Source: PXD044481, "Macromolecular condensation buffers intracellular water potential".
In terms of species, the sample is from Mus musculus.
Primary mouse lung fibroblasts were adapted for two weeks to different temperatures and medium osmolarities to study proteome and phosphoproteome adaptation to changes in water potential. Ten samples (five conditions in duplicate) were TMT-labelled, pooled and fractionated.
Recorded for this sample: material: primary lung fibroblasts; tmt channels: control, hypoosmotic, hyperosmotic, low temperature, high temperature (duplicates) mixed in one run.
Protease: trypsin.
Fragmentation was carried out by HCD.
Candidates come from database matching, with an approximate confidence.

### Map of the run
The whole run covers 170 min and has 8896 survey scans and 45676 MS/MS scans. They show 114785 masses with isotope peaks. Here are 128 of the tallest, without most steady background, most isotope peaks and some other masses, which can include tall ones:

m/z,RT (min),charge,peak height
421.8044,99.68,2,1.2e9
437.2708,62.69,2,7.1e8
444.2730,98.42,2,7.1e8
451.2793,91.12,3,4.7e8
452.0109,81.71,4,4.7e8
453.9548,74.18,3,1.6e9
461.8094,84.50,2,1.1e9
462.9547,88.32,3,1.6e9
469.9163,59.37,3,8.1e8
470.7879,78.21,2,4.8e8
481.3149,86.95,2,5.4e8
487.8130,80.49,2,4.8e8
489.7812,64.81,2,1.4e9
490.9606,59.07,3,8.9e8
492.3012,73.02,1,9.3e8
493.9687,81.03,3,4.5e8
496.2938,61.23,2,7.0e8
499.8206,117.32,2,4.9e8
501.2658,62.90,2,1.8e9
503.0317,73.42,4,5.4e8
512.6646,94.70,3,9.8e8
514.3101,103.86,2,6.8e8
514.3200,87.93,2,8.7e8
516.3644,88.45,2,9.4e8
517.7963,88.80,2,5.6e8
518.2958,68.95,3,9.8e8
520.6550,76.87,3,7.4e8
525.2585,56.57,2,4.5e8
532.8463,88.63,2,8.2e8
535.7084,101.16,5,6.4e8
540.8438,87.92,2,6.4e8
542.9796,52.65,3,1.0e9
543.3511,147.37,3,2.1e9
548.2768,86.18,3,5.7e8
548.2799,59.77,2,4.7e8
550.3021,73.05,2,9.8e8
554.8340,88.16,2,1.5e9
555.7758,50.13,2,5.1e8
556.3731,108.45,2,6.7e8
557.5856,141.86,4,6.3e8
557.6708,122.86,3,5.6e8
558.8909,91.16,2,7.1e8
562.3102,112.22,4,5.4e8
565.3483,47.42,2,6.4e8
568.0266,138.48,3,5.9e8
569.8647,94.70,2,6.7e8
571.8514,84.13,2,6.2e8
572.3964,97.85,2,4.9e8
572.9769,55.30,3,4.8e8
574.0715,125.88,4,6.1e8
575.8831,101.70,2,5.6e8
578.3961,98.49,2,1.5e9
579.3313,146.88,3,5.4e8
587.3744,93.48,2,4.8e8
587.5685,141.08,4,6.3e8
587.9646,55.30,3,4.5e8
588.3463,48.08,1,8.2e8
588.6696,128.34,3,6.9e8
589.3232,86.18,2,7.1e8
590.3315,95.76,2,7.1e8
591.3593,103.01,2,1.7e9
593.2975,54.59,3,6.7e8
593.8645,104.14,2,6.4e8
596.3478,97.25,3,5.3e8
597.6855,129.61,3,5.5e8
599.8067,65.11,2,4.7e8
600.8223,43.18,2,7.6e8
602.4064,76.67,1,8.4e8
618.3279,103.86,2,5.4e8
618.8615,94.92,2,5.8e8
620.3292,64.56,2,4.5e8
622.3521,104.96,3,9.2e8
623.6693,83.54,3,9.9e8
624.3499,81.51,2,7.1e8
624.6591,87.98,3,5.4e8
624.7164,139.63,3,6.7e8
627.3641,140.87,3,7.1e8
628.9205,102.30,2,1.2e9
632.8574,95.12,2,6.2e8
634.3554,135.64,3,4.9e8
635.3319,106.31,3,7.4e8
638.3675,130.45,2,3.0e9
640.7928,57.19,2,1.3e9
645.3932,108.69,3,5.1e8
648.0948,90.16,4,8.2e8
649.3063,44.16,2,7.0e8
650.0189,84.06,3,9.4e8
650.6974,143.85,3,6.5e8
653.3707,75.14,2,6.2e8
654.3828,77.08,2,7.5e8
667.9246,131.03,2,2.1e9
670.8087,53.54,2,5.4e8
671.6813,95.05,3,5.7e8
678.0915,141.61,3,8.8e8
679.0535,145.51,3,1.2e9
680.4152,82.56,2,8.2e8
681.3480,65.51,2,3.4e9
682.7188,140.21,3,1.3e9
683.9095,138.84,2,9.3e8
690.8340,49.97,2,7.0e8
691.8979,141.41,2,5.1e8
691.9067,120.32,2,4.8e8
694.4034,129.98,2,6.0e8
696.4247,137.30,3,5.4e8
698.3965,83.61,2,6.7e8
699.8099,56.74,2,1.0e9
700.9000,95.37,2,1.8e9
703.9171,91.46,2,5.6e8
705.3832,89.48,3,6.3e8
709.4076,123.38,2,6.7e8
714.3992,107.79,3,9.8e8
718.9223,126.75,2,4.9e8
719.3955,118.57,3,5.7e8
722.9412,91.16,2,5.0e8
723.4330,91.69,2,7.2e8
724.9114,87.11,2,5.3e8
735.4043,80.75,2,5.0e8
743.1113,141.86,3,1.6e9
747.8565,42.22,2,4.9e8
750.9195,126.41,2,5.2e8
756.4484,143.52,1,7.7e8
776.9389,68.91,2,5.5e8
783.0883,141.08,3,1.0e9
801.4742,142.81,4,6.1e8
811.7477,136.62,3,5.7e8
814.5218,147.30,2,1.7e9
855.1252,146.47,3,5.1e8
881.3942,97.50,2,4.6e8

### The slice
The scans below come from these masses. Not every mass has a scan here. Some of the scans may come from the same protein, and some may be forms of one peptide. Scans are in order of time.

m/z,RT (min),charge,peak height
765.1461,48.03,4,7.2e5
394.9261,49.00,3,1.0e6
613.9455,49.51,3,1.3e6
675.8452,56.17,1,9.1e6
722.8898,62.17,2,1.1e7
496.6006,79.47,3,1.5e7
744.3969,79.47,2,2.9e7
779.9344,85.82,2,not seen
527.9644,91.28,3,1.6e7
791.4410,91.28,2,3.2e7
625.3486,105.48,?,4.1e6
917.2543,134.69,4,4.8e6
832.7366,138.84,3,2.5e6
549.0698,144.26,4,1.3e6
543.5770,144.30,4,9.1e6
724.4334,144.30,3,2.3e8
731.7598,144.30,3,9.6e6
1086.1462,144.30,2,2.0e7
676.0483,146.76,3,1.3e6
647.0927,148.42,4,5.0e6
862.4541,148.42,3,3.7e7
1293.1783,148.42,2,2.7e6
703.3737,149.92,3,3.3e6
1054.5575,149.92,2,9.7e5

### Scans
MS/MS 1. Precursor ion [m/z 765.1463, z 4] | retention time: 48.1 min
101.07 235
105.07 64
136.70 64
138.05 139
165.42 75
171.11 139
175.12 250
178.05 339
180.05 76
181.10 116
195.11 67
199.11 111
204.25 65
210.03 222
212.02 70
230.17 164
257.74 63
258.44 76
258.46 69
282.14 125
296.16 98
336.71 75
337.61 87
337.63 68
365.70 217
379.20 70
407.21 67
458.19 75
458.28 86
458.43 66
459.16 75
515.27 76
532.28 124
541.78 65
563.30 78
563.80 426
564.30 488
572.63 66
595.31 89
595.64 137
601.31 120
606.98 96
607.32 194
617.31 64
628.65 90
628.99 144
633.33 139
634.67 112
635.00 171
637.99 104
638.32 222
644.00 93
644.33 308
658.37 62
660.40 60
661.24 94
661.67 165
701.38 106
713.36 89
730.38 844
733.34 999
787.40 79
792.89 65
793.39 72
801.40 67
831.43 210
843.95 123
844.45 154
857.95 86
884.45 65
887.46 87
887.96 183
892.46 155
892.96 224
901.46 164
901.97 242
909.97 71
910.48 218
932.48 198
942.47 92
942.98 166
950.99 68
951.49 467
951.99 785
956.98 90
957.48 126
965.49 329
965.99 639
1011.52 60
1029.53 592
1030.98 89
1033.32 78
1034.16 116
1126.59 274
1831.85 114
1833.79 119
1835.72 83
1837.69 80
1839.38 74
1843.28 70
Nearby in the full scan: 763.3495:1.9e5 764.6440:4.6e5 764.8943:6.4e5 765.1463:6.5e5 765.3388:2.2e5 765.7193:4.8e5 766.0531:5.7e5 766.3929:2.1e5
Assignments: no ion series assigned
Suggested sequence: none found

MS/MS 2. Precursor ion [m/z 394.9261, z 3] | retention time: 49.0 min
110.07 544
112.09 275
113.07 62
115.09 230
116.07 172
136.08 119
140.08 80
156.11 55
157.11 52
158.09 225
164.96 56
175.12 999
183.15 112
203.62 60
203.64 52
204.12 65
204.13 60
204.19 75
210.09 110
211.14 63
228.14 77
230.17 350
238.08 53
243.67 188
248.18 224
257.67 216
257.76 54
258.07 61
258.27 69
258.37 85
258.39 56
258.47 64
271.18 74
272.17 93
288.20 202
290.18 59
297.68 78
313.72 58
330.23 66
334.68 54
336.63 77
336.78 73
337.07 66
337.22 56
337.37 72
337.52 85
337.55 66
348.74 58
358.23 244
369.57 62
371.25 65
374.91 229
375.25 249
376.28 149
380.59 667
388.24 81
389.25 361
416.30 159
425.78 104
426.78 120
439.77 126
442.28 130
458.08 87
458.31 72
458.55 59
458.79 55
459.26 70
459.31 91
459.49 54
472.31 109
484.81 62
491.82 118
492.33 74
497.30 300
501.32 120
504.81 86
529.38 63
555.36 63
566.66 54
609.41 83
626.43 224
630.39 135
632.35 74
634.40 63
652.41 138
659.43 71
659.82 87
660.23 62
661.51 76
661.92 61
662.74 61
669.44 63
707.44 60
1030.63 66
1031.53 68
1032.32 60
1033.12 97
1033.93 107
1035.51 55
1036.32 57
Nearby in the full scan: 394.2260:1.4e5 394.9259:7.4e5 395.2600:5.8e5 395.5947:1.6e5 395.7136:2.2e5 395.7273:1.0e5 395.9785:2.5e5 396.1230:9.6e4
Assignments: no ion series assigned
Suggested sequence: none found

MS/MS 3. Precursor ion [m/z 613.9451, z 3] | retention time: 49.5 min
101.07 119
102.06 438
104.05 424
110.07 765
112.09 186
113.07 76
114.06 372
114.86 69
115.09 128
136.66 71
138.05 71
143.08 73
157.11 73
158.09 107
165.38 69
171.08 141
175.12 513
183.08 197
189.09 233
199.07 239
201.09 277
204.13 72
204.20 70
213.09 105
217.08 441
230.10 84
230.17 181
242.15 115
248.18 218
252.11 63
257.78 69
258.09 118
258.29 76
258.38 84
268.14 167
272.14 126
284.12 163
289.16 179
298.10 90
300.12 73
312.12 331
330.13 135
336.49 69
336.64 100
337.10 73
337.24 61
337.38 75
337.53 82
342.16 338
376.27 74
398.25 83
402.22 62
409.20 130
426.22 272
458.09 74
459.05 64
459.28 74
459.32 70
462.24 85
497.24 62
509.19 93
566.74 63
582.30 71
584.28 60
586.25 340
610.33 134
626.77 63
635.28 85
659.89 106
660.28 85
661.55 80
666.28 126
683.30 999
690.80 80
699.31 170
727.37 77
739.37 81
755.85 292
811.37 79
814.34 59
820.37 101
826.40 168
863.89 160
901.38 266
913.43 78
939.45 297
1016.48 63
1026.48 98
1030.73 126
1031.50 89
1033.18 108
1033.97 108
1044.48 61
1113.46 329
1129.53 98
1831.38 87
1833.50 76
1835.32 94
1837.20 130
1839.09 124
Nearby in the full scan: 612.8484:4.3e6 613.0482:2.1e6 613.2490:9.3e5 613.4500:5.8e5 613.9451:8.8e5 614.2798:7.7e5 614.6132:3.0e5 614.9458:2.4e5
Assignments: {"175.12": "y1 +R", "289.16": "y2 +N", "426.22": "y3 +H", "586.25": "y4 +C[Carbamidomethyl]", "683.30": "y5 +P", "342.16": "y5^2+", "814.34": "y6 +M", "901.38": "y7 +S", "1113.46": "y9 +PD", "635.28": "y10^2+ +R", "699.31": "y11^2+ +Q", "755.85": "y12^2+ +L", "820.37": "y13^2+ +E", "863.89": "y14^2+ +S", "114.06": "b1 +[Acetyl]-A", "201.09": "b2 +S", "330.13": "b3 +E", "727.37": "b6 +LQR", "939.45": "b8 +PD", "1026.48": "b9 +S", "157.11": "y1-H2O", "158.09": "y1-NH3", "272.14": "y2-NH3", "409.20": "y3-NH3", "666.28": "y5-NH3", "626.77": "y10-NH3^2+", "690.80": "y11-NH3^2+", "811.37": "y13-H2O^2+", "183.08": "b2-H2O", "312.12": "b3-H2O", "189.09": "internal SE-CO", "199.07": "internal SE-H2O", "213.09": "internal PD", "217.08": "internal SE", "230.10": "internal PC[Carbamidomethyl]-CO", "242.15": "internal LQ", "252.11": "internal HN", "258.09": "internal PC[Carbamidomethyl]", "298.10": "internal C[Carbamidomethyl]H", "300.12": "internal PDS", "398.25": "internal LQR", "497.24": "internal QRPD", "509.19": "internal PC[Carbamidomethyl]HN", "101.07": "Q immonium", "102.06": "E immonium", "104.05": "M immonium", "110.07": "H immonium", "112.09": "R-NH3 immonium"}
Suggested sequence: [Acetyl]-ASELQRPDSMPC[Carbamidomethyl]HNR (confident)
Protein: Uracil phosphoribosyltransferase homolog (Uprt, B1AVZ0)

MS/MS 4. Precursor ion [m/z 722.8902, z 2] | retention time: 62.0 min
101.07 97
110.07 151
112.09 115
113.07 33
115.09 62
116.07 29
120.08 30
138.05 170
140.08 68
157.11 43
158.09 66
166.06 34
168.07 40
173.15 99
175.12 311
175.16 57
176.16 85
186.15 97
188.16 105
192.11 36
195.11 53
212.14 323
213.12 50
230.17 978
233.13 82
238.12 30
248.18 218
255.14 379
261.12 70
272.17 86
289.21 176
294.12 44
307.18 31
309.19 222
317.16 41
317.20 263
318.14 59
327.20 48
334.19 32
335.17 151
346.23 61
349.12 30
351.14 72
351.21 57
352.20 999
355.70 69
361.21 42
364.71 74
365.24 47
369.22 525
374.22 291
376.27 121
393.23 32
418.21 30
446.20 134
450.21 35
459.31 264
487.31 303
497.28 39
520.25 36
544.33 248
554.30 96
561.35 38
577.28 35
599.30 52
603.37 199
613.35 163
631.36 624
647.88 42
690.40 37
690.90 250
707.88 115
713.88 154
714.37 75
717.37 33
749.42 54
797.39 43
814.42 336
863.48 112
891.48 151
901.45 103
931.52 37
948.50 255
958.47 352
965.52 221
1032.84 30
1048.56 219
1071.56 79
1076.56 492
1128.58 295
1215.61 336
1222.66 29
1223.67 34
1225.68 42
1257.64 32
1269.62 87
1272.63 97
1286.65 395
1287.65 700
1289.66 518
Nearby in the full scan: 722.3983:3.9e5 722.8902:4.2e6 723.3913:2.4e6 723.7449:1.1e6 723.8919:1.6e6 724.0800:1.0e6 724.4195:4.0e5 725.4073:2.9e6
Assignments: {"175.12": "y1 +R", "272.17": "y2 +P", "369.22": "y3 +P", "497.28": "y4 +Q", "554.30": "y5 +G", "717.37": "y6 +Y", "814.42": "y7 +P", "901.45": "y8 +S", "958.47": "y9 +G", "1071.56": "y10 +L", "1128.58": "y11 +G", "317.20": "b1 +[TMT6plex]-S", "374.22": "b2 +G", "487.31": "b3 +L", "544.33": "b4 +G", "631.36": "b5 +S", "891.48": "b7 +PY", "948.50": "b8 +G", "1076.56": "b9 +Q", "157.11": "y1-H2O", "158.09": "y1-NH3", "255.14": "y2-NH3", "351.21": "y3-H2O", "352.20": "y3-NH3", "797.39": "y7-NH3", "613.35": "b5-H2O", "289.21": "a1", "346.23": "a2", "459.31": "a3", "603.37": "a5", "863.48": "a7", "1048.56": "a9", "713.88": "parent-H2O^2+", "714.37": "parent-NH3^2+", "195.11": "internal PP", "233.13": "internal PY-CO", "261.12": "internal PY", "318.14": "internal PYG", "446.20": "internal PYGQ", "101.07": "Q immonium", "112.09": "R-NH3 immonium", "230.17": "tag ion"}
Suggested sequence: [TMT6plex]-SGLGSPYGQPPR (confident)
Protein: PDZ and LIM domain protein 4 (Pdlim4, P70271)

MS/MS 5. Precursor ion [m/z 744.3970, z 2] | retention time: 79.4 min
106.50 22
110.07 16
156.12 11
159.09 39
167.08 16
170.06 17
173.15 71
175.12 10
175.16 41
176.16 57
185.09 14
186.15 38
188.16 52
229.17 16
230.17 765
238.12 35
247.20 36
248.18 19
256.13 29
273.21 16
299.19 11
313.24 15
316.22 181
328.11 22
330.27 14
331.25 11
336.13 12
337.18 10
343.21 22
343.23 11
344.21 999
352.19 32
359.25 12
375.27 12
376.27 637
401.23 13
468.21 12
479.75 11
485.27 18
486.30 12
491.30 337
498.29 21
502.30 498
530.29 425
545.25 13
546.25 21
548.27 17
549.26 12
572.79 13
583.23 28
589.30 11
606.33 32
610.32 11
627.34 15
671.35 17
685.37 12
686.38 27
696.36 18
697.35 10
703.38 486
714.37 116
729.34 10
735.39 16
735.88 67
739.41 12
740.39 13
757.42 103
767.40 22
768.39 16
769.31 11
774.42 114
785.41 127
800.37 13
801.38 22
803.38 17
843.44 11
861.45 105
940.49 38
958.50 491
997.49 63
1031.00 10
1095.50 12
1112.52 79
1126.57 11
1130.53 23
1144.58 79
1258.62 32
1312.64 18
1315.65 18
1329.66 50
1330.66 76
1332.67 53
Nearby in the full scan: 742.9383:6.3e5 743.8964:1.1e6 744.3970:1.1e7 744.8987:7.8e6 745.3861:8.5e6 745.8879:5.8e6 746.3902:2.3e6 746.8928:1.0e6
Assignments: {"376.27": "y1 +K[TMT6plex]", "491.30": "y2 +D", "606.33": "y3 +D", "703.38": "y4 +P", "352.19": "y4^2+", "774.42": "y5 +A", "861.45": "y6 +S", "958.50": "y7 +P", "479.75": "y7^2+", "1144.58": "y8 +W", "572.79": "y8^2+", "344.21": "b1 +[TMT6plex]-N", "530.29": "b2 +W", "627.34": "b3 +P", "714.37": "b4 +S", "785.41": "b5 +A", "997.49": "b7 +PD", "1112.52": "b8 +D", "359.25": "y1-NH3", "589.30": "y3-NH3", "685.37": "y4-H2O", "843.44": "y6-H2O", "940.49": "y7-H2O", "1126.57": "y8-H2O", "610.32": "b3-NH3", "696.36": "b4-H2O", "697.35": "b4-NH3", "767.40": "b5-H2O", "768.39": "b5-NH3", "1095.50": "b8-NH3", "316.22": "a1", "502.30": "a2", "686.38": "a4", "757.42": "a5", "735.39": "parent-H2O^2+", "735.88": "parent-NH3^2+", "167.08": "internal PS-H2O", "185.09": "internal PS", "238.12": "internal PSA-H2O", "256.13": "internal PSA", "328.11": "internal PDD", "468.21": "internal PSAPD", "583.23": "internal PSAPDD", "159.09": "W immonium", "230.17": "tag ion"}
Suggested sequence: [TMT6plex]-NWPSAPDDK[TMT6plex] (confident)
Protein: PDZ and LIM domain protein 4 (Pdlim4, P70271)

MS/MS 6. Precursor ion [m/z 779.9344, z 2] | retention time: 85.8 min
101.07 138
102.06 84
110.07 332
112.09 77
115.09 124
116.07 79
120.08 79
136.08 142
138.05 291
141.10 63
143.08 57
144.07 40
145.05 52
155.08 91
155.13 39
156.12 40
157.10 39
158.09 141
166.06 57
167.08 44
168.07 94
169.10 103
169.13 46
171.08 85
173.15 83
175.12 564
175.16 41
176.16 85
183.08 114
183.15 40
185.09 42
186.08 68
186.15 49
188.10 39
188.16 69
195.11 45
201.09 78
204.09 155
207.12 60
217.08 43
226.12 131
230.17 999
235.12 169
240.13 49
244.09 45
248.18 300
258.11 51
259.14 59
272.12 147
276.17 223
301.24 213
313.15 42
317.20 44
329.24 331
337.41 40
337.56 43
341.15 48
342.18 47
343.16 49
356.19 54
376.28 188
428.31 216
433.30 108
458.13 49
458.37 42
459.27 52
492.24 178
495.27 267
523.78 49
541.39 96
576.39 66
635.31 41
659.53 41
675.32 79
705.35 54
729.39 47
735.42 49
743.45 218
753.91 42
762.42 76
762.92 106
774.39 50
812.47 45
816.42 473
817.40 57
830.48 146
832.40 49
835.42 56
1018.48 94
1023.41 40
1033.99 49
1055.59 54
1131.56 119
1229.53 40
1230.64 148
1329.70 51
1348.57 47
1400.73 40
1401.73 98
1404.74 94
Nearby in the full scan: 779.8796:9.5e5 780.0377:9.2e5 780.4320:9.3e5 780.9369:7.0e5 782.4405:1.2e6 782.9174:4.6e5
Assignments: {"175.12": "y1 +R", "729.39": "y6", "816.42": "y7 +S", "1018.48": "y9 +SD", "1131.56": "y10 +L", "1230.64": "y11 +V", "329.24": "b1 +[TMT6plex]-V", "428.31": "b2 +V", "541.39": "b3 +L", "743.45": "b5 +SD", "830.48": "b6 +S", "1055.59": "b8 +PQ", "158.09": "y1-NH3", "356.19": "y6-H2O^2+", "812.47": "b6-H2O", "301.24": "a1", "313.15": "internal SPQ", "101.07": "Q immonium", "102.06": "E immonium", "112.09": "R-NH3 immonium", "230.17": "tag ion"}
Suggested sequence: [TMT6plex]-VVLSDSPQLSER (confident)
Protein: HAUS augmin-like complex, subunit 6 (Haus6, Q6NV99)

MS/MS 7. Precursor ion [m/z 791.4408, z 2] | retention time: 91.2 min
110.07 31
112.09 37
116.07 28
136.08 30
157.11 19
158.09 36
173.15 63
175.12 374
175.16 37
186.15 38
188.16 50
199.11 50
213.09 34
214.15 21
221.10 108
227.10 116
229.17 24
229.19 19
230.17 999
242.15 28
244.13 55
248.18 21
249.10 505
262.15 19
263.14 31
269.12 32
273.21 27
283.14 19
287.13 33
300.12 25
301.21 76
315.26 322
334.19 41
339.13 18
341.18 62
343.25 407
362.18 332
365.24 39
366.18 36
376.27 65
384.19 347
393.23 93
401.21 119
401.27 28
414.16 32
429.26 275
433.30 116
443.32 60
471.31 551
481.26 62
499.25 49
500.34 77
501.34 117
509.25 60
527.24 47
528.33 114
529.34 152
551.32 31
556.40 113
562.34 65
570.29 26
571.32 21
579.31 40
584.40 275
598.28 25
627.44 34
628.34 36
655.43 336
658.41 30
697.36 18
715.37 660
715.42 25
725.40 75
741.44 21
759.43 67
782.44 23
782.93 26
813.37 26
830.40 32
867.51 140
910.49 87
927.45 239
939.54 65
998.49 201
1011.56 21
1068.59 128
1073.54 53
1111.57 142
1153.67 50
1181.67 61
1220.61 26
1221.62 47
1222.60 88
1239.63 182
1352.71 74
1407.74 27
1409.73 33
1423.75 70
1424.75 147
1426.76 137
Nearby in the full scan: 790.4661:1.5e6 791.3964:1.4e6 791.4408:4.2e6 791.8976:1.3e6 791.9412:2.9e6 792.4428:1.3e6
Assignments: {"175.12": "y1 +R", "401.21": "y3 +PE", "571.32": "y5 +GL", "628.34": "y6 +G", "715.37": "y7 +S", "830.40": "y8 +D", "927.45": "y9 +P", "998.49": "y10 +A", "1111.57": "y11 +I", "1239.63": "y12 +Q", "343.25": "b1 +[TMT6plex]-I", "471.31": "b2 +Q", "584.40": "b3 +I", "655.43": "b4 +A", "867.51": "b6 +PD", "1011.56": "b8 +SG", "1068.59": "b9 +G", "1181.67": "b10 +L", "157.11": "y1-H2O", "158.09": "y1-NH3", "287.13": "y2-NH3", "384.19": "y3-NH3", "697.36": "y7-H2O", "813.37": "y8-NH3", "1221.62": "y12-H2O", "1222.60": "y12-NH3", "315.26": "a1", "443.32": "a2", "556.40": "a3", "627.44": "a4", "1153.67": "a10", "782.44": "parent-H2O^2+", "782.93": "parent-NH3^2+", "199.11": "internal PE-CO", "213.09": "internal PD", "214.15": "internal QI-CO", "227.10": "internal PE", "242.15": "internal QI", "300.12": "internal PDS", "414.16": "internal PDSGG", "527.24": "internal PDSGGL", "112.09": "R-NH3 immonium", "230.17": "tag ion"}
Suggested sequence: [TMT6plex]-IQIAPDSGGLPER (confident)
Protein: Far upstream element-binding protein 1 (Fubp1, Q91WJ8)

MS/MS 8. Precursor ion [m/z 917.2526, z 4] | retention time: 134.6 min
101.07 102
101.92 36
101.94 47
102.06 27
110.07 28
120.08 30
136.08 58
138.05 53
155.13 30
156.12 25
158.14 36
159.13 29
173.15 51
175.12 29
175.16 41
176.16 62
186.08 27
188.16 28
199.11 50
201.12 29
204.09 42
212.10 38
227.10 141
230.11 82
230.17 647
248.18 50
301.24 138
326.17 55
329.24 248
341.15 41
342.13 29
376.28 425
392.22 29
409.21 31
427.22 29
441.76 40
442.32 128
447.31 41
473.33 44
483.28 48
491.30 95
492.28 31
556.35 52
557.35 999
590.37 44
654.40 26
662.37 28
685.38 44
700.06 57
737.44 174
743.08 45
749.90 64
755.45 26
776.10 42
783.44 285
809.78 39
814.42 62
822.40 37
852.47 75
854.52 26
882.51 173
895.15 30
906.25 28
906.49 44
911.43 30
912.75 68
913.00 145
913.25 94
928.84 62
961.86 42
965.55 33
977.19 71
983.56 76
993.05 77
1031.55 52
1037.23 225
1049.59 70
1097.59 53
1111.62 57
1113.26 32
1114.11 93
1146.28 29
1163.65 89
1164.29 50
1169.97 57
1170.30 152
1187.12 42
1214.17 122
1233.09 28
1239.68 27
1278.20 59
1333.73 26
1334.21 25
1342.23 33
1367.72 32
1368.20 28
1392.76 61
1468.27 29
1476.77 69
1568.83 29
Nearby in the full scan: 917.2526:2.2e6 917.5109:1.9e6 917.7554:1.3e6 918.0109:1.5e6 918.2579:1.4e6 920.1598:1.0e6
Assignments: {"376.28": "y1 +K[TMT6plex]", "491.30": "y2 +D", "590.37": "y3 +V", "737.44": "y4 +F", "852.47": "y5 +D", "685.38": "y7^2+ +C[Carbamidomethyl]K[TMT6plex]", "749.90": "y8^2+ +E", "814.42": "y9^2+ +E", "993.05": "y10^2+ +K[TMT6plex]", "662.37": "y10^3+", "1049.59": "y11^2+ +L", "700.06": "y11^3+", "1114.11": "y12^2+ +E", "743.08": "y12^3+", "1163.65": "y13^2+ +V", "776.10": "y13^3+", "1214.17": "y14^2+ +T", "809.78": "y14^3+", "1278.20": "y15^2+ +Q", "1342.23": "y16^2+ +Q", "895.15": "y16^3+", "1392.76": "y17^2+ +T", "928.84": "y17^3+", "961.86": "y18^3+ +V", "1037.23": "y20^3+ +PE", "1113.26": "y22^3+ +LD", "329.24": "b1 +[TMT6plex]-V", "442.32": "b2 +L", "557.35": "b3 +D", "654.40": "b4 +P", "783.44": "b5 +E", "882.51": "b6 +V", "983.56": "b7 +T", "1111.62": "b8 +Q", "1239.68": "b9 +Q", "1568.83": "b12 +TVE", "977.19": "b19^3+", "1097.59": "b22^3+ +FVD", "965.55": "b7-H2O", "301.24": "a1", "755.45": "a5", "854.52": "a6", "912.75": "parent-H2O^4+", "913.00": "parent-NH3^4+", "199.11": "internal PE-CO", "201.12": "internal VT", "212.10": "internal TQ-H2O", "227.10": "internal PE", "230.11": "internal TQ", "326.17": "internal LDP", "342.13": "internal DPE", "427.22": "internal PEVT", "101.07": "Q immonium", "102.06": "E immonium", "120.08": "F immonium", "230.17": "tag ion", "913.25": "parent-NH3^4+ isotope"}
Suggested sequence: [TMT6plex]-VLDPEVTQQTVELK[TMT6plex]EEC[Carbamidomethyl]K[TMT6plex]DFVDK[TMT6plex] (probable)
Protein: Intraflagellar transport protein 20 homolog (Ift20, Q61025)

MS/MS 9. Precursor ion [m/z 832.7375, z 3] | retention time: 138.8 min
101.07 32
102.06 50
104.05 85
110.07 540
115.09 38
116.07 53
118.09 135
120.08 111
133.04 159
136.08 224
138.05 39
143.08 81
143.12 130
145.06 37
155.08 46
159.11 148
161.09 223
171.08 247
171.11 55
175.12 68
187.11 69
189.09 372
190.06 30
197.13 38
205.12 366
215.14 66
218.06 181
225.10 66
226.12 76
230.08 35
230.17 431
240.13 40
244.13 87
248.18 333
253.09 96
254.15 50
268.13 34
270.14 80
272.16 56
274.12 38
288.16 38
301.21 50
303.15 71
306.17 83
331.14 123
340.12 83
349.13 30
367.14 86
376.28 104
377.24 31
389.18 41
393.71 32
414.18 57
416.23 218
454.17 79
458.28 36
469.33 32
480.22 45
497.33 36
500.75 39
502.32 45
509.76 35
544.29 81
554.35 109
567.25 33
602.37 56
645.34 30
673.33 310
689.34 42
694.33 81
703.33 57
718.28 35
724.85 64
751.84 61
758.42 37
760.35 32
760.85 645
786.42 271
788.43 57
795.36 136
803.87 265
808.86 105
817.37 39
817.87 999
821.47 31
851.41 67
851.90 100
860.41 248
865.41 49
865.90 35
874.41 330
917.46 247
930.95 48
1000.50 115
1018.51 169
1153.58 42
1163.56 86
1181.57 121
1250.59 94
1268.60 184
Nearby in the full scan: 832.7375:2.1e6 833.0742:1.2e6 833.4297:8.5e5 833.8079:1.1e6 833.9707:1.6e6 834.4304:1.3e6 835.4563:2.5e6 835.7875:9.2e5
Assignments: {"118.09": "y1 +V", "205.12": "y2 +S", "306.17": "y3 +T", "301.21": "b1 +[TMT6plex]-A", "416.23": "b2 +D", "544.29": "b3 +Q", "673.33": "b4 +E", "786.42": "b5 +L", "917.46": "b6 +M", "1018.51": "b7 +T", "1181.57": "b8 +Y", "1268.60": "b9 +S", "703.33": "b10^2+ +H", "760.85": "b11^2+ +D", "817.87": "b12^2+ +N", "874.41": "b13^2+ +I", "930.95": "b14^2+ +I", "187.11": "y2-H2O", "288.16": "y3-H2O", "1000.50": "b7-H2O", "1163.56": "b8-H2O", "1250.59": "b9-H2O", "694.33": "b10-H2O^2+", "751.84": "b11-H2O^2+", "808.86": "b12-H2O^2+", "865.41": "b13-H2O^2+", "865.90": "b13-NH3^2+", "645.34": "a4", "758.42": "a5", "1153.58": "a8", "143.12": "internal GI-CO", "161.09": "internal TS-CO", "171.08": "internal TS-H2O", "171.11": "internal GI", "189.09": "internal TS", "190.06": "internal C[Carbamidomethyl]G-CO", "197.13": "internal IT-H2O", "215.14": "internal IT", "218.06": "internal C[Carbamidomethyl]G", "225.10": "internal SH", "230.08": "internal DN", "253.09": "internal HD", "254.15": "internal GIT-H2O", "272.16": "internal GIT", "274.12": "internal IC[Carbamidomethyl]", "331.14": "internal IC[Carbamidomethyl]G", "340.12": "internal SHD", "367.14": "internal HDN", "454.17": "internal SHDN", "480.22": "internal HDNI", "101.07": "Q immonium", "102.06": "E immonium", "104.05": "M immonium", "110.07": "H immonium", "133.04": "C(cam) immonium", "136.08": "Y immonium", "230.17": "tag ion"}
Suggested sequence: [TMT6plex]-ADQELMTYSHDNIIC[Carbamidomethyl]GITSV (confident)
Protein: Guanine nucleotide-binding protein G(I)/G(S)/G(T) subunit beta-1 (Gnb1, P62874)

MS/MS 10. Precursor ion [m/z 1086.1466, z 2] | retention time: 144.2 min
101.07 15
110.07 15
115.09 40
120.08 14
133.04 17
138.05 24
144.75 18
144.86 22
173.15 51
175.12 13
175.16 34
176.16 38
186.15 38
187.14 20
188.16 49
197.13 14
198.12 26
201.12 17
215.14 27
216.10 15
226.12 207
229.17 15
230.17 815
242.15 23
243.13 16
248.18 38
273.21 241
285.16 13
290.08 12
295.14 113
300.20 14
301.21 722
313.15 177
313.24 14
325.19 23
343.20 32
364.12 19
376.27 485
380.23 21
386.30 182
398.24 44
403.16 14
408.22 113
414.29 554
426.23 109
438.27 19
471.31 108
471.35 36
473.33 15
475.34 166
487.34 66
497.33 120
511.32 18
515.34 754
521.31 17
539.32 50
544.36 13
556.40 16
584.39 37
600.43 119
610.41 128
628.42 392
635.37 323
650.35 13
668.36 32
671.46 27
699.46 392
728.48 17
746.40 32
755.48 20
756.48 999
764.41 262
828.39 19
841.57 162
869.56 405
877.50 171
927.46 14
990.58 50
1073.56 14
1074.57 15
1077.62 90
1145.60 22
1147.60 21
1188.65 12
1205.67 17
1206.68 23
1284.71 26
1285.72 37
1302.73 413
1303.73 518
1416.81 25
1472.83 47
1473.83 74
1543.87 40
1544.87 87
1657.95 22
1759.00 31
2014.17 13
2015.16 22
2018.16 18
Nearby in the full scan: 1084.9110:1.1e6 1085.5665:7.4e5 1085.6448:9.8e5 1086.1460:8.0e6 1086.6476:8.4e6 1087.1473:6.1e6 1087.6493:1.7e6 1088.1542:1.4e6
Assignments: {"376.27": "y1 +K[TMT6plex]", "475.34": "y2 +V", "635.37": "y3 +C[Carbamidomethyl]", "764.41": "y4 +E", "877.50": "y5 +I", "990.58": "y6 +I", "1077.62": "y7 +S", "1205.67": "y8 +Q", "1302.73": "y9 +P", "1472.83": "y11 +GI", "1543.87": "y12 +A", "301.21": "b1 +[TMT6plex]-A", "414.29": "b2 +I", "515.34": "b3 +T", "628.42": "b4 +I", "699.46": "b5 +A", "756.48": "b6 +G", "869.56": "b7 +I", "746.40": "y4-H2O", "1188.65": "y8-NH3", "1284.71": "y9-H2O", "497.33": "b3-H2O", "610.41": "b4-H2O", "273.21": "a1", "386.30": "a2", "487.34": "a3", "600.43": "a4", "671.46": "a5", "728.48": "a6", "841.57": "a7", "187.14": "internal IT-CO", "197.13": "internal IT-H2O", "198.12": "internal PQ-CO", "201.12": "internal SI", "215.14": "internal IT", "216.10": "internal QS", "226.12": "internal PQ", "242.15": "internal IAG", "243.13": "internal IE", "290.08": "internal EC[Carbamidomethyl]", "295.14": "internal PQS-H2O", "313.15": "internal PQS", "343.20": "internal TIAG", "403.16": "internal IEC[Carbamidomethyl]", "426.23": "internal IPQS", "539.32": "internal PQSII", "668.36": "internal PQSIIE", "101.07": "Q immonium", "133.04": "C(cam) immonium", "230.17": "tag ion", "1206.68": "y8 isotope", "1285.72": "y9-H2O isotope", "1303.73": "y9 isotope", "1473.83": "y11 isotope"}
Suggested sequence: [TMT6plex]-AITIAGIPQSIIEC[Carbamidomethyl]VK[TMT6plex] (confident)
Protein: Poly(rC)-binding protein 2 (Pcbp2, Q61990)

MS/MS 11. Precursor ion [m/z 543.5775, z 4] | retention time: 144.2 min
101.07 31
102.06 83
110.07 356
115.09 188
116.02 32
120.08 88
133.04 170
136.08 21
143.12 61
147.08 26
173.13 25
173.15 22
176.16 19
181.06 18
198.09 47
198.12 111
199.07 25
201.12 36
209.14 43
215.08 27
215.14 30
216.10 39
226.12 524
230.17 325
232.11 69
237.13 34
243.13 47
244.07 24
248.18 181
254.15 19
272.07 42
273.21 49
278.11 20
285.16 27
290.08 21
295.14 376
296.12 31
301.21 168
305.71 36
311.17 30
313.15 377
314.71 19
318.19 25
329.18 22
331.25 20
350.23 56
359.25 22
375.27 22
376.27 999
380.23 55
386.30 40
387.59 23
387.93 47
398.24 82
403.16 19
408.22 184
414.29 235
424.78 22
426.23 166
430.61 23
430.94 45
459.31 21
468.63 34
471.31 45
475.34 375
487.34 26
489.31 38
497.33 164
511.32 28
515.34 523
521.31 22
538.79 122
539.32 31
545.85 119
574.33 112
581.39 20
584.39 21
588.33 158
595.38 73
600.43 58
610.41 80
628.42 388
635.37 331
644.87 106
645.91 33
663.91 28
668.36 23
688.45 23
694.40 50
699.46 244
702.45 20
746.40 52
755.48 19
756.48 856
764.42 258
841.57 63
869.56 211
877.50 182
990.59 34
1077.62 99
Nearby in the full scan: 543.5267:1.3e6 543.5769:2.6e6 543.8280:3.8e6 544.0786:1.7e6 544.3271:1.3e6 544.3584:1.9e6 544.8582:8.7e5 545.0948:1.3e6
Same neutral mass as scan 10, in a different charge state and at about the same time. Shared peaks include that scan's b7, y1, y2, y3, y4, y5, y6 and y7.
Assignments: {"376.27": "y1 +K[TMT6plex]", "475.34": "y2 +V", "635.37": "y3 +C[Carbamidomethyl]", "318.19": "y3^2+", "764.42": "y4 +E", "877.50": "y5 +I", "990.59": "y6 +I", "1077.62": "y7 +S", "301.21": "b1 +[TMT6plex]-A", "414.29": "b2 +I", "515.34": "b3 +T", "628.42": "b4 +I", "699.46": "b5 +A", "756.48": "b6 +G", "869.56": "b7 +I", "359.25": "y1-NH3", "746.40": "y4-H2O", "497.33": "b3-H2O", "610.41": "b4-H2O", "273.21": "a1", "386.30": "a2", "487.34": "a3", "600.43": "a4", "841.57": "a7", "173.13": "internal SI-CO", "198.09": "internal QS-H2O", "198.12": "internal PQ-CO", "201.12": "internal SI", "215.14": "internal IT", "216.10": "internal QS", "226.12": "internal PQ", "243.13": "internal IE", "272.07": "internal EC[Carbamidomethyl]-H2O", "290.08": "internal EC[Carbamidomethyl]", "295.14": "internal PQS-H2O", "311.17": "internal QSI-H2O", "313.15": "internal PQS", "329.18": "internal QSI", "403.16": "internal IEC[Carbamidomethyl]", "426.23": "internal IPQS", "539.32": "internal PQSII", "668.36": "internal PQSIIE", "101.07": "Q immonium", "102.06": "E immonium", "133.04": "C(cam) immonium", "230.17": "tag ion"}
Suggested sequence: [TMT6plex]-AITIAGIPQSIIEC[Carbamidomethyl]VK[TMT6plex] (confident)
Protein: Poly(rC)-binding protein 2 (Pcbp2, Q61990)

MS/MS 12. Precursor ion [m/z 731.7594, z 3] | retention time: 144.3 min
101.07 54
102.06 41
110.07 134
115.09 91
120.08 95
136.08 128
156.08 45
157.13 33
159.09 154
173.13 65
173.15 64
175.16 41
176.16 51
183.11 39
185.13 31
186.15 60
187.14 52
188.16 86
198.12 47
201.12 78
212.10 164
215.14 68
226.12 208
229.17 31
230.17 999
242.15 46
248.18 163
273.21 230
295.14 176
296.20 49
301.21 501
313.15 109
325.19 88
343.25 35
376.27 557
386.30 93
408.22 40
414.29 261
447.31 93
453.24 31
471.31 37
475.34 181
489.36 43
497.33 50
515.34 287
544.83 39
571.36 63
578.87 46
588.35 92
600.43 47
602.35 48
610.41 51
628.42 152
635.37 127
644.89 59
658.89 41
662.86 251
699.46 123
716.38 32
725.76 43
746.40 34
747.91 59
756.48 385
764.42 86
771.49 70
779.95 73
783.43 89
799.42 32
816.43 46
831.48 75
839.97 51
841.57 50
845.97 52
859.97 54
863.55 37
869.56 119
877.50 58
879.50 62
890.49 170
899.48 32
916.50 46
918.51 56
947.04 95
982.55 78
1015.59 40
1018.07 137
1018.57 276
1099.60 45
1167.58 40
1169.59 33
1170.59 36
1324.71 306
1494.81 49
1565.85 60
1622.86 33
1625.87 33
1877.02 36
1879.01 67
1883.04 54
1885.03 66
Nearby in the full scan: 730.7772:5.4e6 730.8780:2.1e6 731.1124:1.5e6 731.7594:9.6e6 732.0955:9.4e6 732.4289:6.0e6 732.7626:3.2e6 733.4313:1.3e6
Relative to scan 11, the neutral mass is about 21.98 Da heavier. The peaks in common include that scan's b3, b4, b5, b6, b7, y1, y2 and y3. Shifted by that mass: that scan's y5 to 899.48, y7 to 1099.60.
Assignments: {"376.27": "y1 +K[TMT6plex]", "475.34": "y2 +V", "635.37": "y3 +C[Carbamidomethyl]", "899.48": "y5 +IE[Cation:Na]", "1099.60": "y7 +SI", "1324.71": "y9 +PQ", "662.86": "y9^2+", "1494.81": "y11 +GI", "747.91": "y11^2+", "1565.85": "y12 +A", "783.43": "y12^2+", "839.97": "y13^2+ +I", "890.49": "y14^2+ +T", "947.04": "y15^2+ +I", "301.21": "b1 +[TMT6plex]-A", "414.29": "b2 +I", "515.34": "b3 +T", "628.42": "b4 +I", "699.46": "b5 +A", "756.48": "b6 +G", "869.56": "b7 +I", "497.33": "b3-H2O", "610.41": "b4-H2O", "273.21": "a1", "386.30": "a2", "600.43": "a4", "841.57": "a7", "725.76": "parent-H2O^3+", "157.13": "internal IA-CO", "173.13": "internal SI-CO", "183.11": "internal SI-H2O", "185.13": "internal IA", "187.14": "internal IT-CO", "198.12": "internal PQ-CO", "201.12": "internal SI", "215.14": "internal IT", "226.12": "internal PQ", "242.15": "internal IAG", "295.14": "internal PQS-H2O", "313.15": "internal PQS", "101.07": "Q immonium", "230.17": "tag ion"}
Suggested sequence: [TMT6plex]-AITIAGIPQSIIEC[Carbamidomethyl]VK[TMT6plex], carrying a sodium ion in place of a proton (+21.982 Da) at an undetermined site (probable)
Protein: Poly(rC)-binding protein 2 (Pcbp2, Q61990)

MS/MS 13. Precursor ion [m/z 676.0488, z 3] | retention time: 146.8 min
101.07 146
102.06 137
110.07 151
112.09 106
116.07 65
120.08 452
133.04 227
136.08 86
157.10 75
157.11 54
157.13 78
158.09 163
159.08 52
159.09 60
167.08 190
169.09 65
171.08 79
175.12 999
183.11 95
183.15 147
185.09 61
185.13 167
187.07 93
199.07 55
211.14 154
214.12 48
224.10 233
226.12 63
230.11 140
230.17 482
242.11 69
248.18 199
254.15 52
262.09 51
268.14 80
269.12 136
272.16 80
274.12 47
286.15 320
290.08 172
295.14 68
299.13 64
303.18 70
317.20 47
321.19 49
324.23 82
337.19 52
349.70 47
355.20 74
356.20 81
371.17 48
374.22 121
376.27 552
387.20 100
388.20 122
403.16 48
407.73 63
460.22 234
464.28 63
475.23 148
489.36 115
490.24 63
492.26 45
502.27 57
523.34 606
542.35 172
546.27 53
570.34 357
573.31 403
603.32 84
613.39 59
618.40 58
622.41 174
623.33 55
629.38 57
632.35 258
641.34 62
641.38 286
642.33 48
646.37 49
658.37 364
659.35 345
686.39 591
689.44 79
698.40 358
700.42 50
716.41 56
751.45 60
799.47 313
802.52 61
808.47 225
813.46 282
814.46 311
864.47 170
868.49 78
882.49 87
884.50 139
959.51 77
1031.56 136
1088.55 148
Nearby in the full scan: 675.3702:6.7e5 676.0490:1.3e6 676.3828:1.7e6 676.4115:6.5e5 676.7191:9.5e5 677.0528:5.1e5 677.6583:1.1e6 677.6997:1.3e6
Assignments: {"175.12": "y1 +R", "490.24": "y3 +WE", "603.32": "y4 +L", "716.41": "y5 +L", "813.46": "y6 +P", "884.50": "y7 +A", "1031.56": "y8 +F", "317.20": "b1 +[TMT6plex]-S", "374.22": "b2 +G", "570.34": "b4 +PV", "641.38": "b5 +A", "698.40": "b6 +G", "882.49": "b8 +PS", "157.11": "y1-H2O", "158.09": "y1-NH3", "286.15": "y2-H2O", "349.70": "y5-H2O^2+", "864.47": "b8-H2O", "542.35": "a4", "613.39": "a5", "224.10": "internal GPS-H2O", "226.12": "internal AGP", "242.11": "internal GPS", "254.15": "internal GPV", "324.23": "internal PLL", "355.20": "internal GPSL", "102.06": "E immonium", "112.09": "R-NH3 immonium", "120.08": "F immonium", "159.09": "W immonium", "230.17": "tag ion"}
Suggested sequence: [TMT6plex]-SGPVAGPSLFAPLLWER (confident)
Protein: D site-binding protein (Dbp, Q60925)

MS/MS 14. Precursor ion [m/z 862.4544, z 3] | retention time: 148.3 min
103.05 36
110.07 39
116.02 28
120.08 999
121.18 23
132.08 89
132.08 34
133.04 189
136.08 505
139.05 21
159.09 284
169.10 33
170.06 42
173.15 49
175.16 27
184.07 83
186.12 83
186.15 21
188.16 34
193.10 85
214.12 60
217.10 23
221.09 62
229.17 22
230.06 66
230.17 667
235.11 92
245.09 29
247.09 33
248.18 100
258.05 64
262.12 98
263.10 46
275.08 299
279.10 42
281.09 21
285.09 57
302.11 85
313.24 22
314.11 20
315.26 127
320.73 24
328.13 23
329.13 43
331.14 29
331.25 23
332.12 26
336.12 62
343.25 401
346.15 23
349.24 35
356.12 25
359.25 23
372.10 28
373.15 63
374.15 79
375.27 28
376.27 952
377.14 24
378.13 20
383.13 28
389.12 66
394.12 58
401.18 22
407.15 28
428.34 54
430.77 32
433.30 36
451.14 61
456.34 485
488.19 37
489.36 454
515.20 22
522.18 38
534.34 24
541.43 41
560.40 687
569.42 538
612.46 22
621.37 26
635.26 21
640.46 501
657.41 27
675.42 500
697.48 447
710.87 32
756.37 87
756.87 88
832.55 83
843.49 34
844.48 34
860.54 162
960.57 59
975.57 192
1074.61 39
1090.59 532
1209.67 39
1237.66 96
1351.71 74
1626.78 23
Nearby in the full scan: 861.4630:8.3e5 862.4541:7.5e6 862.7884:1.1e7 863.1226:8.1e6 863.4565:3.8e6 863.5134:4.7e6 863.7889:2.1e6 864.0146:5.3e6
Assignments: {"376.27": "y1 +K[TMT6plex]", "489.36": "y2 +L", "560.40": "y3 +A", "675.42": "y4 +D", "960.57": "y6 +VW", "1074.61": "y7 +N", "343.25": "b1 +[TMT6plex]-L", "456.34": "b2 +L", "569.42": "b3 +L", "640.46": "b4 +A", "697.48": "b5 +G", "860.54": "b6 +Y", "975.57": "b7 +D", "1090.59": "b8 +D", "1237.66": "b9 +F", "1351.71": "b10 +N", "359.25": "y1-NH3", "657.41": "y4-H2O", "843.49": "y5-H2O", "844.48": "y5-NH3", "315.26": "a1", "428.34": "a2", "541.43": "a3", "612.46": "a4", "832.55": "a6", "1209.67": "a9", "186.12": "internal NV-CO", "193.10": "internal GY-CO", "214.12": "internal NV", "221.09": "internal GY", "235.11": "internal DF-CO", "247.09": "internal NC[Carbamidomethyl]-CO", "262.12": "internal FN", "263.10": "internal DF", "275.08": "internal NC[Carbamidomethyl]", "279.10": "internal YD", "302.11": "internal WD", "336.12": "internal GYD", "373.15": "internal WDA", "374.15": "internal C[Carbamidomethyl]NV", "377.14": "internal DFN", "378.13": "internal DDF", "389.12": "internal NC[Carbamidomethyl]N", "394.12": "internal YDD", "401.18": "internal VWD", "407.15": "internal AGYD", "451.14": "internal GYDD", "488.19": "internal NC[Carbamidomethyl]NV", "120.08": "F immonium", "133.04": "C(cam) immonium", "136.08": "Y immonium", "159.09": "W immonium", "230.17": "tag ion"}
Suggested sequence: [TMT6plex]-LLLAGYDDFNC[Carbamidomethyl]NVWDALK[TMT6plex] (confident)
Protein: Guanine nucleotide-binding protein G(I)/G(S)/G(T) subunit beta-1 (Gnb1, P62874)

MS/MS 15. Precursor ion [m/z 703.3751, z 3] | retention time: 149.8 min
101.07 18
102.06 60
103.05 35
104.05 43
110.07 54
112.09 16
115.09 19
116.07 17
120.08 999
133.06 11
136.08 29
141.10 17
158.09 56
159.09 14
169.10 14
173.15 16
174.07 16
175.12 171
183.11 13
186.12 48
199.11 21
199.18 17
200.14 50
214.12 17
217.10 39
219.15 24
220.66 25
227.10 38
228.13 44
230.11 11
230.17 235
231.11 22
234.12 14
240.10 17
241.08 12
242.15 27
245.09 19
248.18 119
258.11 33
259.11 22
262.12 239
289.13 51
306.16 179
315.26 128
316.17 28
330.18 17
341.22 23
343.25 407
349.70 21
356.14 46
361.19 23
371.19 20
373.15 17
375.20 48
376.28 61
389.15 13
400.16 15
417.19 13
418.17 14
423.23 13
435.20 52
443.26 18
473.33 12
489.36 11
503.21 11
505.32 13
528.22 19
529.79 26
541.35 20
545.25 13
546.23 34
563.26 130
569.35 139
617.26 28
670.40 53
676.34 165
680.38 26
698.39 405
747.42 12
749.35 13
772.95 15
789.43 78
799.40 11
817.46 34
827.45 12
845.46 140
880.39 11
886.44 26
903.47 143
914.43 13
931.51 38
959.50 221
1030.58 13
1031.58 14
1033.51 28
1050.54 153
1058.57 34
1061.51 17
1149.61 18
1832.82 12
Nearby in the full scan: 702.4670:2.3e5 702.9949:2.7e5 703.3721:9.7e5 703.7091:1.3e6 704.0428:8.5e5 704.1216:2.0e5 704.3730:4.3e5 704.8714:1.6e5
Assignments: {"175.12": "y1 +R", "306.16": "y2 +M", "435.20": "y3 +E", "563.26": "y4 +Q", "676.34": "y5 +I", "789.43": "y6 +L", "903.47": "y7 +N", "1050.54": "y8 +F", "1149.61": "y9 +V", "343.25": "b1 +[TMT6plex]-I", "569.35": "b3 +PE", "698.39": "b4 +E", "845.46": "b5 +F", "959.50": "b6 +N", "1058.57": "b7 +V", "158.09": "y1-NH3", "289.13": "y2-NH3", "417.19": "y3-H2O", "418.17": "y3-NH3", "545.25": "y4-H2O", "546.23": "y4-NH3", "886.44": "y7-NH3", "1033.51": "y8-NH3", "680.38": "b4-H2O", "827.45": "b5-H2O", "315.26": "a1", "541.35": "a3", "670.40": "a4", "817.46": "a5", "931.51": "a6", "1030.58": "a7", "186.12": "internal NV-CO", "199.11": "internal PE-CO", "200.14": "internal NL-CO", "214.12": "internal NV", "227.10": "internal PE", "228.13": "internal NL", "230.11": "internal QE-CO", "234.12": "internal FN-CO", "240.10": "internal QE-H2O", "242.15": "internal IQ", "258.11": "internal QE", "262.12": "internal FN", "341.22": "internal NLI", "356.14": "internal PEE", "361.19": "internal FNV", "371.19": "internal IQE", "375.20": "internal FNL", "389.15": "internal QEM", "503.21": "internal PEEF", "617.26": "internal PEEFN", "101.07": "Q immonium", "102.06": "E immonium", "104.05": "M immonium", "112.09": "R-NH3 immonium", "120.08": "F immonium", "230.17": "tag ion", "1031.58": "a7 isotope"}
Suggested sequence: [TMT6plex]-IPEEFNVFNLIQEMR (confident)
Protein: Tyrosine-protein phosphatase non-receptor type 12 (Ptpn12, P35831)

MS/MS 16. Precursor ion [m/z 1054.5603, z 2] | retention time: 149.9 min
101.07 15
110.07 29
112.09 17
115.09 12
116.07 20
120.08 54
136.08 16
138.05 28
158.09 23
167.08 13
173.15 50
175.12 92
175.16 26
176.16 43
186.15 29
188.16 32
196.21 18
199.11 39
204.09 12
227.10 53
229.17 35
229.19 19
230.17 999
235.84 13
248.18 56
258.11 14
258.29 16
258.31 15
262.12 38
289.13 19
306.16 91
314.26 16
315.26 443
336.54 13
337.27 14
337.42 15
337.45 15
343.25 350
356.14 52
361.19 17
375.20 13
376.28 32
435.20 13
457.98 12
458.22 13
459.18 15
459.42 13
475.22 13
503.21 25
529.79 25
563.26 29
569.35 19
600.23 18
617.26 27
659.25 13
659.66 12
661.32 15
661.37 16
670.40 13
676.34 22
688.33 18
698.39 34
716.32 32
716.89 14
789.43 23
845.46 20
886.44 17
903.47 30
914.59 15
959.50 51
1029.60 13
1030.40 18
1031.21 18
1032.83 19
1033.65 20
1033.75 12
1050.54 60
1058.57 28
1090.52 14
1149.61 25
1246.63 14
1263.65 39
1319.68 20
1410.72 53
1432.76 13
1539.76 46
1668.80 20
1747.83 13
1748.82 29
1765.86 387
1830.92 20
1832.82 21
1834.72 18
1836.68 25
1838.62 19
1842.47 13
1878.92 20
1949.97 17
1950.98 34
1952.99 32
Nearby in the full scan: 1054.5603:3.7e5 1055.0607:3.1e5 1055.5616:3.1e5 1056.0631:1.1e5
The same neutral mass as scan 15, at another charge and at about the same time. The peaks in common include scan 15's y2, y3, y4, y5, y6, y7, y8 and y9.
Assignments: {"175.12": "y1 +R", "306.16": "y2 +M", "435.20": "y3 +E", "563.26": "y4 +Q", "676.34": "y5 +I", "789.43": "y6 +L", "903.47": "y7 +N", "1050.54": "y8 +F", "1149.61": "y9 +V", "1263.65": "y10 +N", "1410.72": "y11 +F", "1539.76": "y12 +E", "1668.80": "y13 +E", "1765.86": "y14 +P", "343.25": "b1 +[TMT6plex]-I", "569.35": "b3 +PE", "698.39": "b4 +E", "845.46": "b5 +F", "959.50": "b6 +N", "1058.57": "b7 +V", "1319.68": "b9 +FN", "1432.76": "b10 +L", "158.09": "y1-NH3", "289.13": "y2-NH3", "886.44": "y7-NH3", "1246.63": "y10-NH3", "1747.83": "y14-H2O", "1748.82": "y14-NH3", "315.26": "a1", "670.40": "a4", "199.11": "internal PE-CO", "227.10": "internal PE", "258.11": "internal QE", "262.12": "internal FN", "356.14": "internal PEE", "361.19": "internal FNV", "375.20": "internal FNL", "503.21": "internal PEEF", "617.26": "internal PEEFN", "716.32": "internal PEEFNV", "101.07": "Q immonium", "112.09": "R-NH3 immonium", "120.08": "F immonium", "230.17": "tag ion"}
Suggested sequence: [TMT6plex]-IPEEFNVFNLIQEMR (probable)
Protein: Tyrosine-protein phosphatase non-receptor type 12 (Ptpn12, P35831)

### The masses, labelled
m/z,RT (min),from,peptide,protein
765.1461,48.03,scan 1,no label,-
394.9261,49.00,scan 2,no label,-
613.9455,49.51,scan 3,[Acetyl]-ASELQRPDSMPC[Carbamidomethyl]HNR,Uprt
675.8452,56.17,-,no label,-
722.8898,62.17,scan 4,[TMT6plex]-SGLGSPYGQPPR,Pdlim4
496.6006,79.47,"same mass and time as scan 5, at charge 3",[TMT6plex]-NWPSAPDDK[TMT6plex],Pdlim4
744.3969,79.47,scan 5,[TMT6plex]-NWPSAPDDK[TMT6plex],Pdlim4
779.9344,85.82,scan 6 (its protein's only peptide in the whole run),[TMT6plex]-VVLSDSPQLSER,Haus6 (rests on one peptide)
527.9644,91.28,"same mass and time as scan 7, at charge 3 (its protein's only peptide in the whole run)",[TMT6plex]-IQIAPDSGGLPER,Fubp1 (rests on one peptide)
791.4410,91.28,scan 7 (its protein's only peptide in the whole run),[TMT6plex]-IQIAPDSGGLPER,Fubp1 (rests on one peptide)
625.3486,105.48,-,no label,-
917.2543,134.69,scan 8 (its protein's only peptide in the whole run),[TMT6plex]-VLDPEVTQQTVELK[TMT6plex]EEC[Carbamidomethyl]K[TMT6plex]DFVDK[TMT6plex],Ift20 (rests on one peptide)
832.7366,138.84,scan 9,[TMT6plex]-ADQELMTYSHDNIIC[Carbamidomethyl]GITSV,Gnb1
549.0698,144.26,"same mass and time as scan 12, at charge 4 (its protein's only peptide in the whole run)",[TMT6plex]-AITIAGIPQSIIEC[Carbamidomethyl]VK[TMT6plex] with a sodium ion in place of a proton (+21.982 Da) (unlocalised),Pcbp2 (rests on one peptide)
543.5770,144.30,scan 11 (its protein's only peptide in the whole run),[TMT6plex]-AITIAGIPQSIIEC[Carbamidomethyl]VK[TMT6plex],Pcbp2 (rests on one peptide)
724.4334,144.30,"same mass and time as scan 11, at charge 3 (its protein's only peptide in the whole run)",[TMT6plex]-AITIAGIPQSIIEC[Carbamidomethyl]VK[TMT6plex],Pcbp2 (rests on one peptide)
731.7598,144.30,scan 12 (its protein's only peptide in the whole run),"[TMT6plex]-AITIAGIPQSIIEC[Carbamidomethyl]VK[TMT6plex] and a sodium ion in place of a proton (+21.982 Da), position not fixed by the fragments",Pcbp2 (rests on one peptide)
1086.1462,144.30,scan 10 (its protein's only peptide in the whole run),[TMT6plex]-AITIAGIPQSIIEC[Carbamidomethyl]VK[TMT6plex],Pcbp2 (rests on one peptide)
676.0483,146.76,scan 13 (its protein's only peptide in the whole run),[TMT6plex]-SGPVAGPSLFAPLLWER,Dbp (rests on one peptide)
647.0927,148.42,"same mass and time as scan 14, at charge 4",[TMT6plex]-LLLAGYDDFNC[Carbamidomethyl]NVWDALK[TMT6plex],Gnb1
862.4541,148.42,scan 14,[TMT6plex]-LLLAGYDDFNC[Carbamidomethyl]NVWDALK[TMT6plex],Gnb1
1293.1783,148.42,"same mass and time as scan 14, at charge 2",[TMT6plex]-LLLAGYDDFNC[Carbamidomethyl]NVWDALK[TMT6plex],Gnb1
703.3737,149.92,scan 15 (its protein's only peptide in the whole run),[TMT6plex]-IPEEFNVFNLIQEMR,Ptpn12 (rests on one peptide)
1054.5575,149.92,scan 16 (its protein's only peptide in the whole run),[TMT6plex]-IPEEFNVFNLIQEMR,Ptpn12 (rests on one peptide)

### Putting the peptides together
- Scans 4 and 5: 2 peptides of PDZ and LIM domain protein 4 (Pdlim4, P70271). These scans cover residues 87-95 and 130-141 of its 330 residues.
- Scans 9 and 14: 2 peptides of Guanine nucleotide-binding protein G(I)/G(S)/G(T) subunit beta-1 (Gnb1, P62874). These scans cover residues 257-276 and 284-301 of its 340 residues.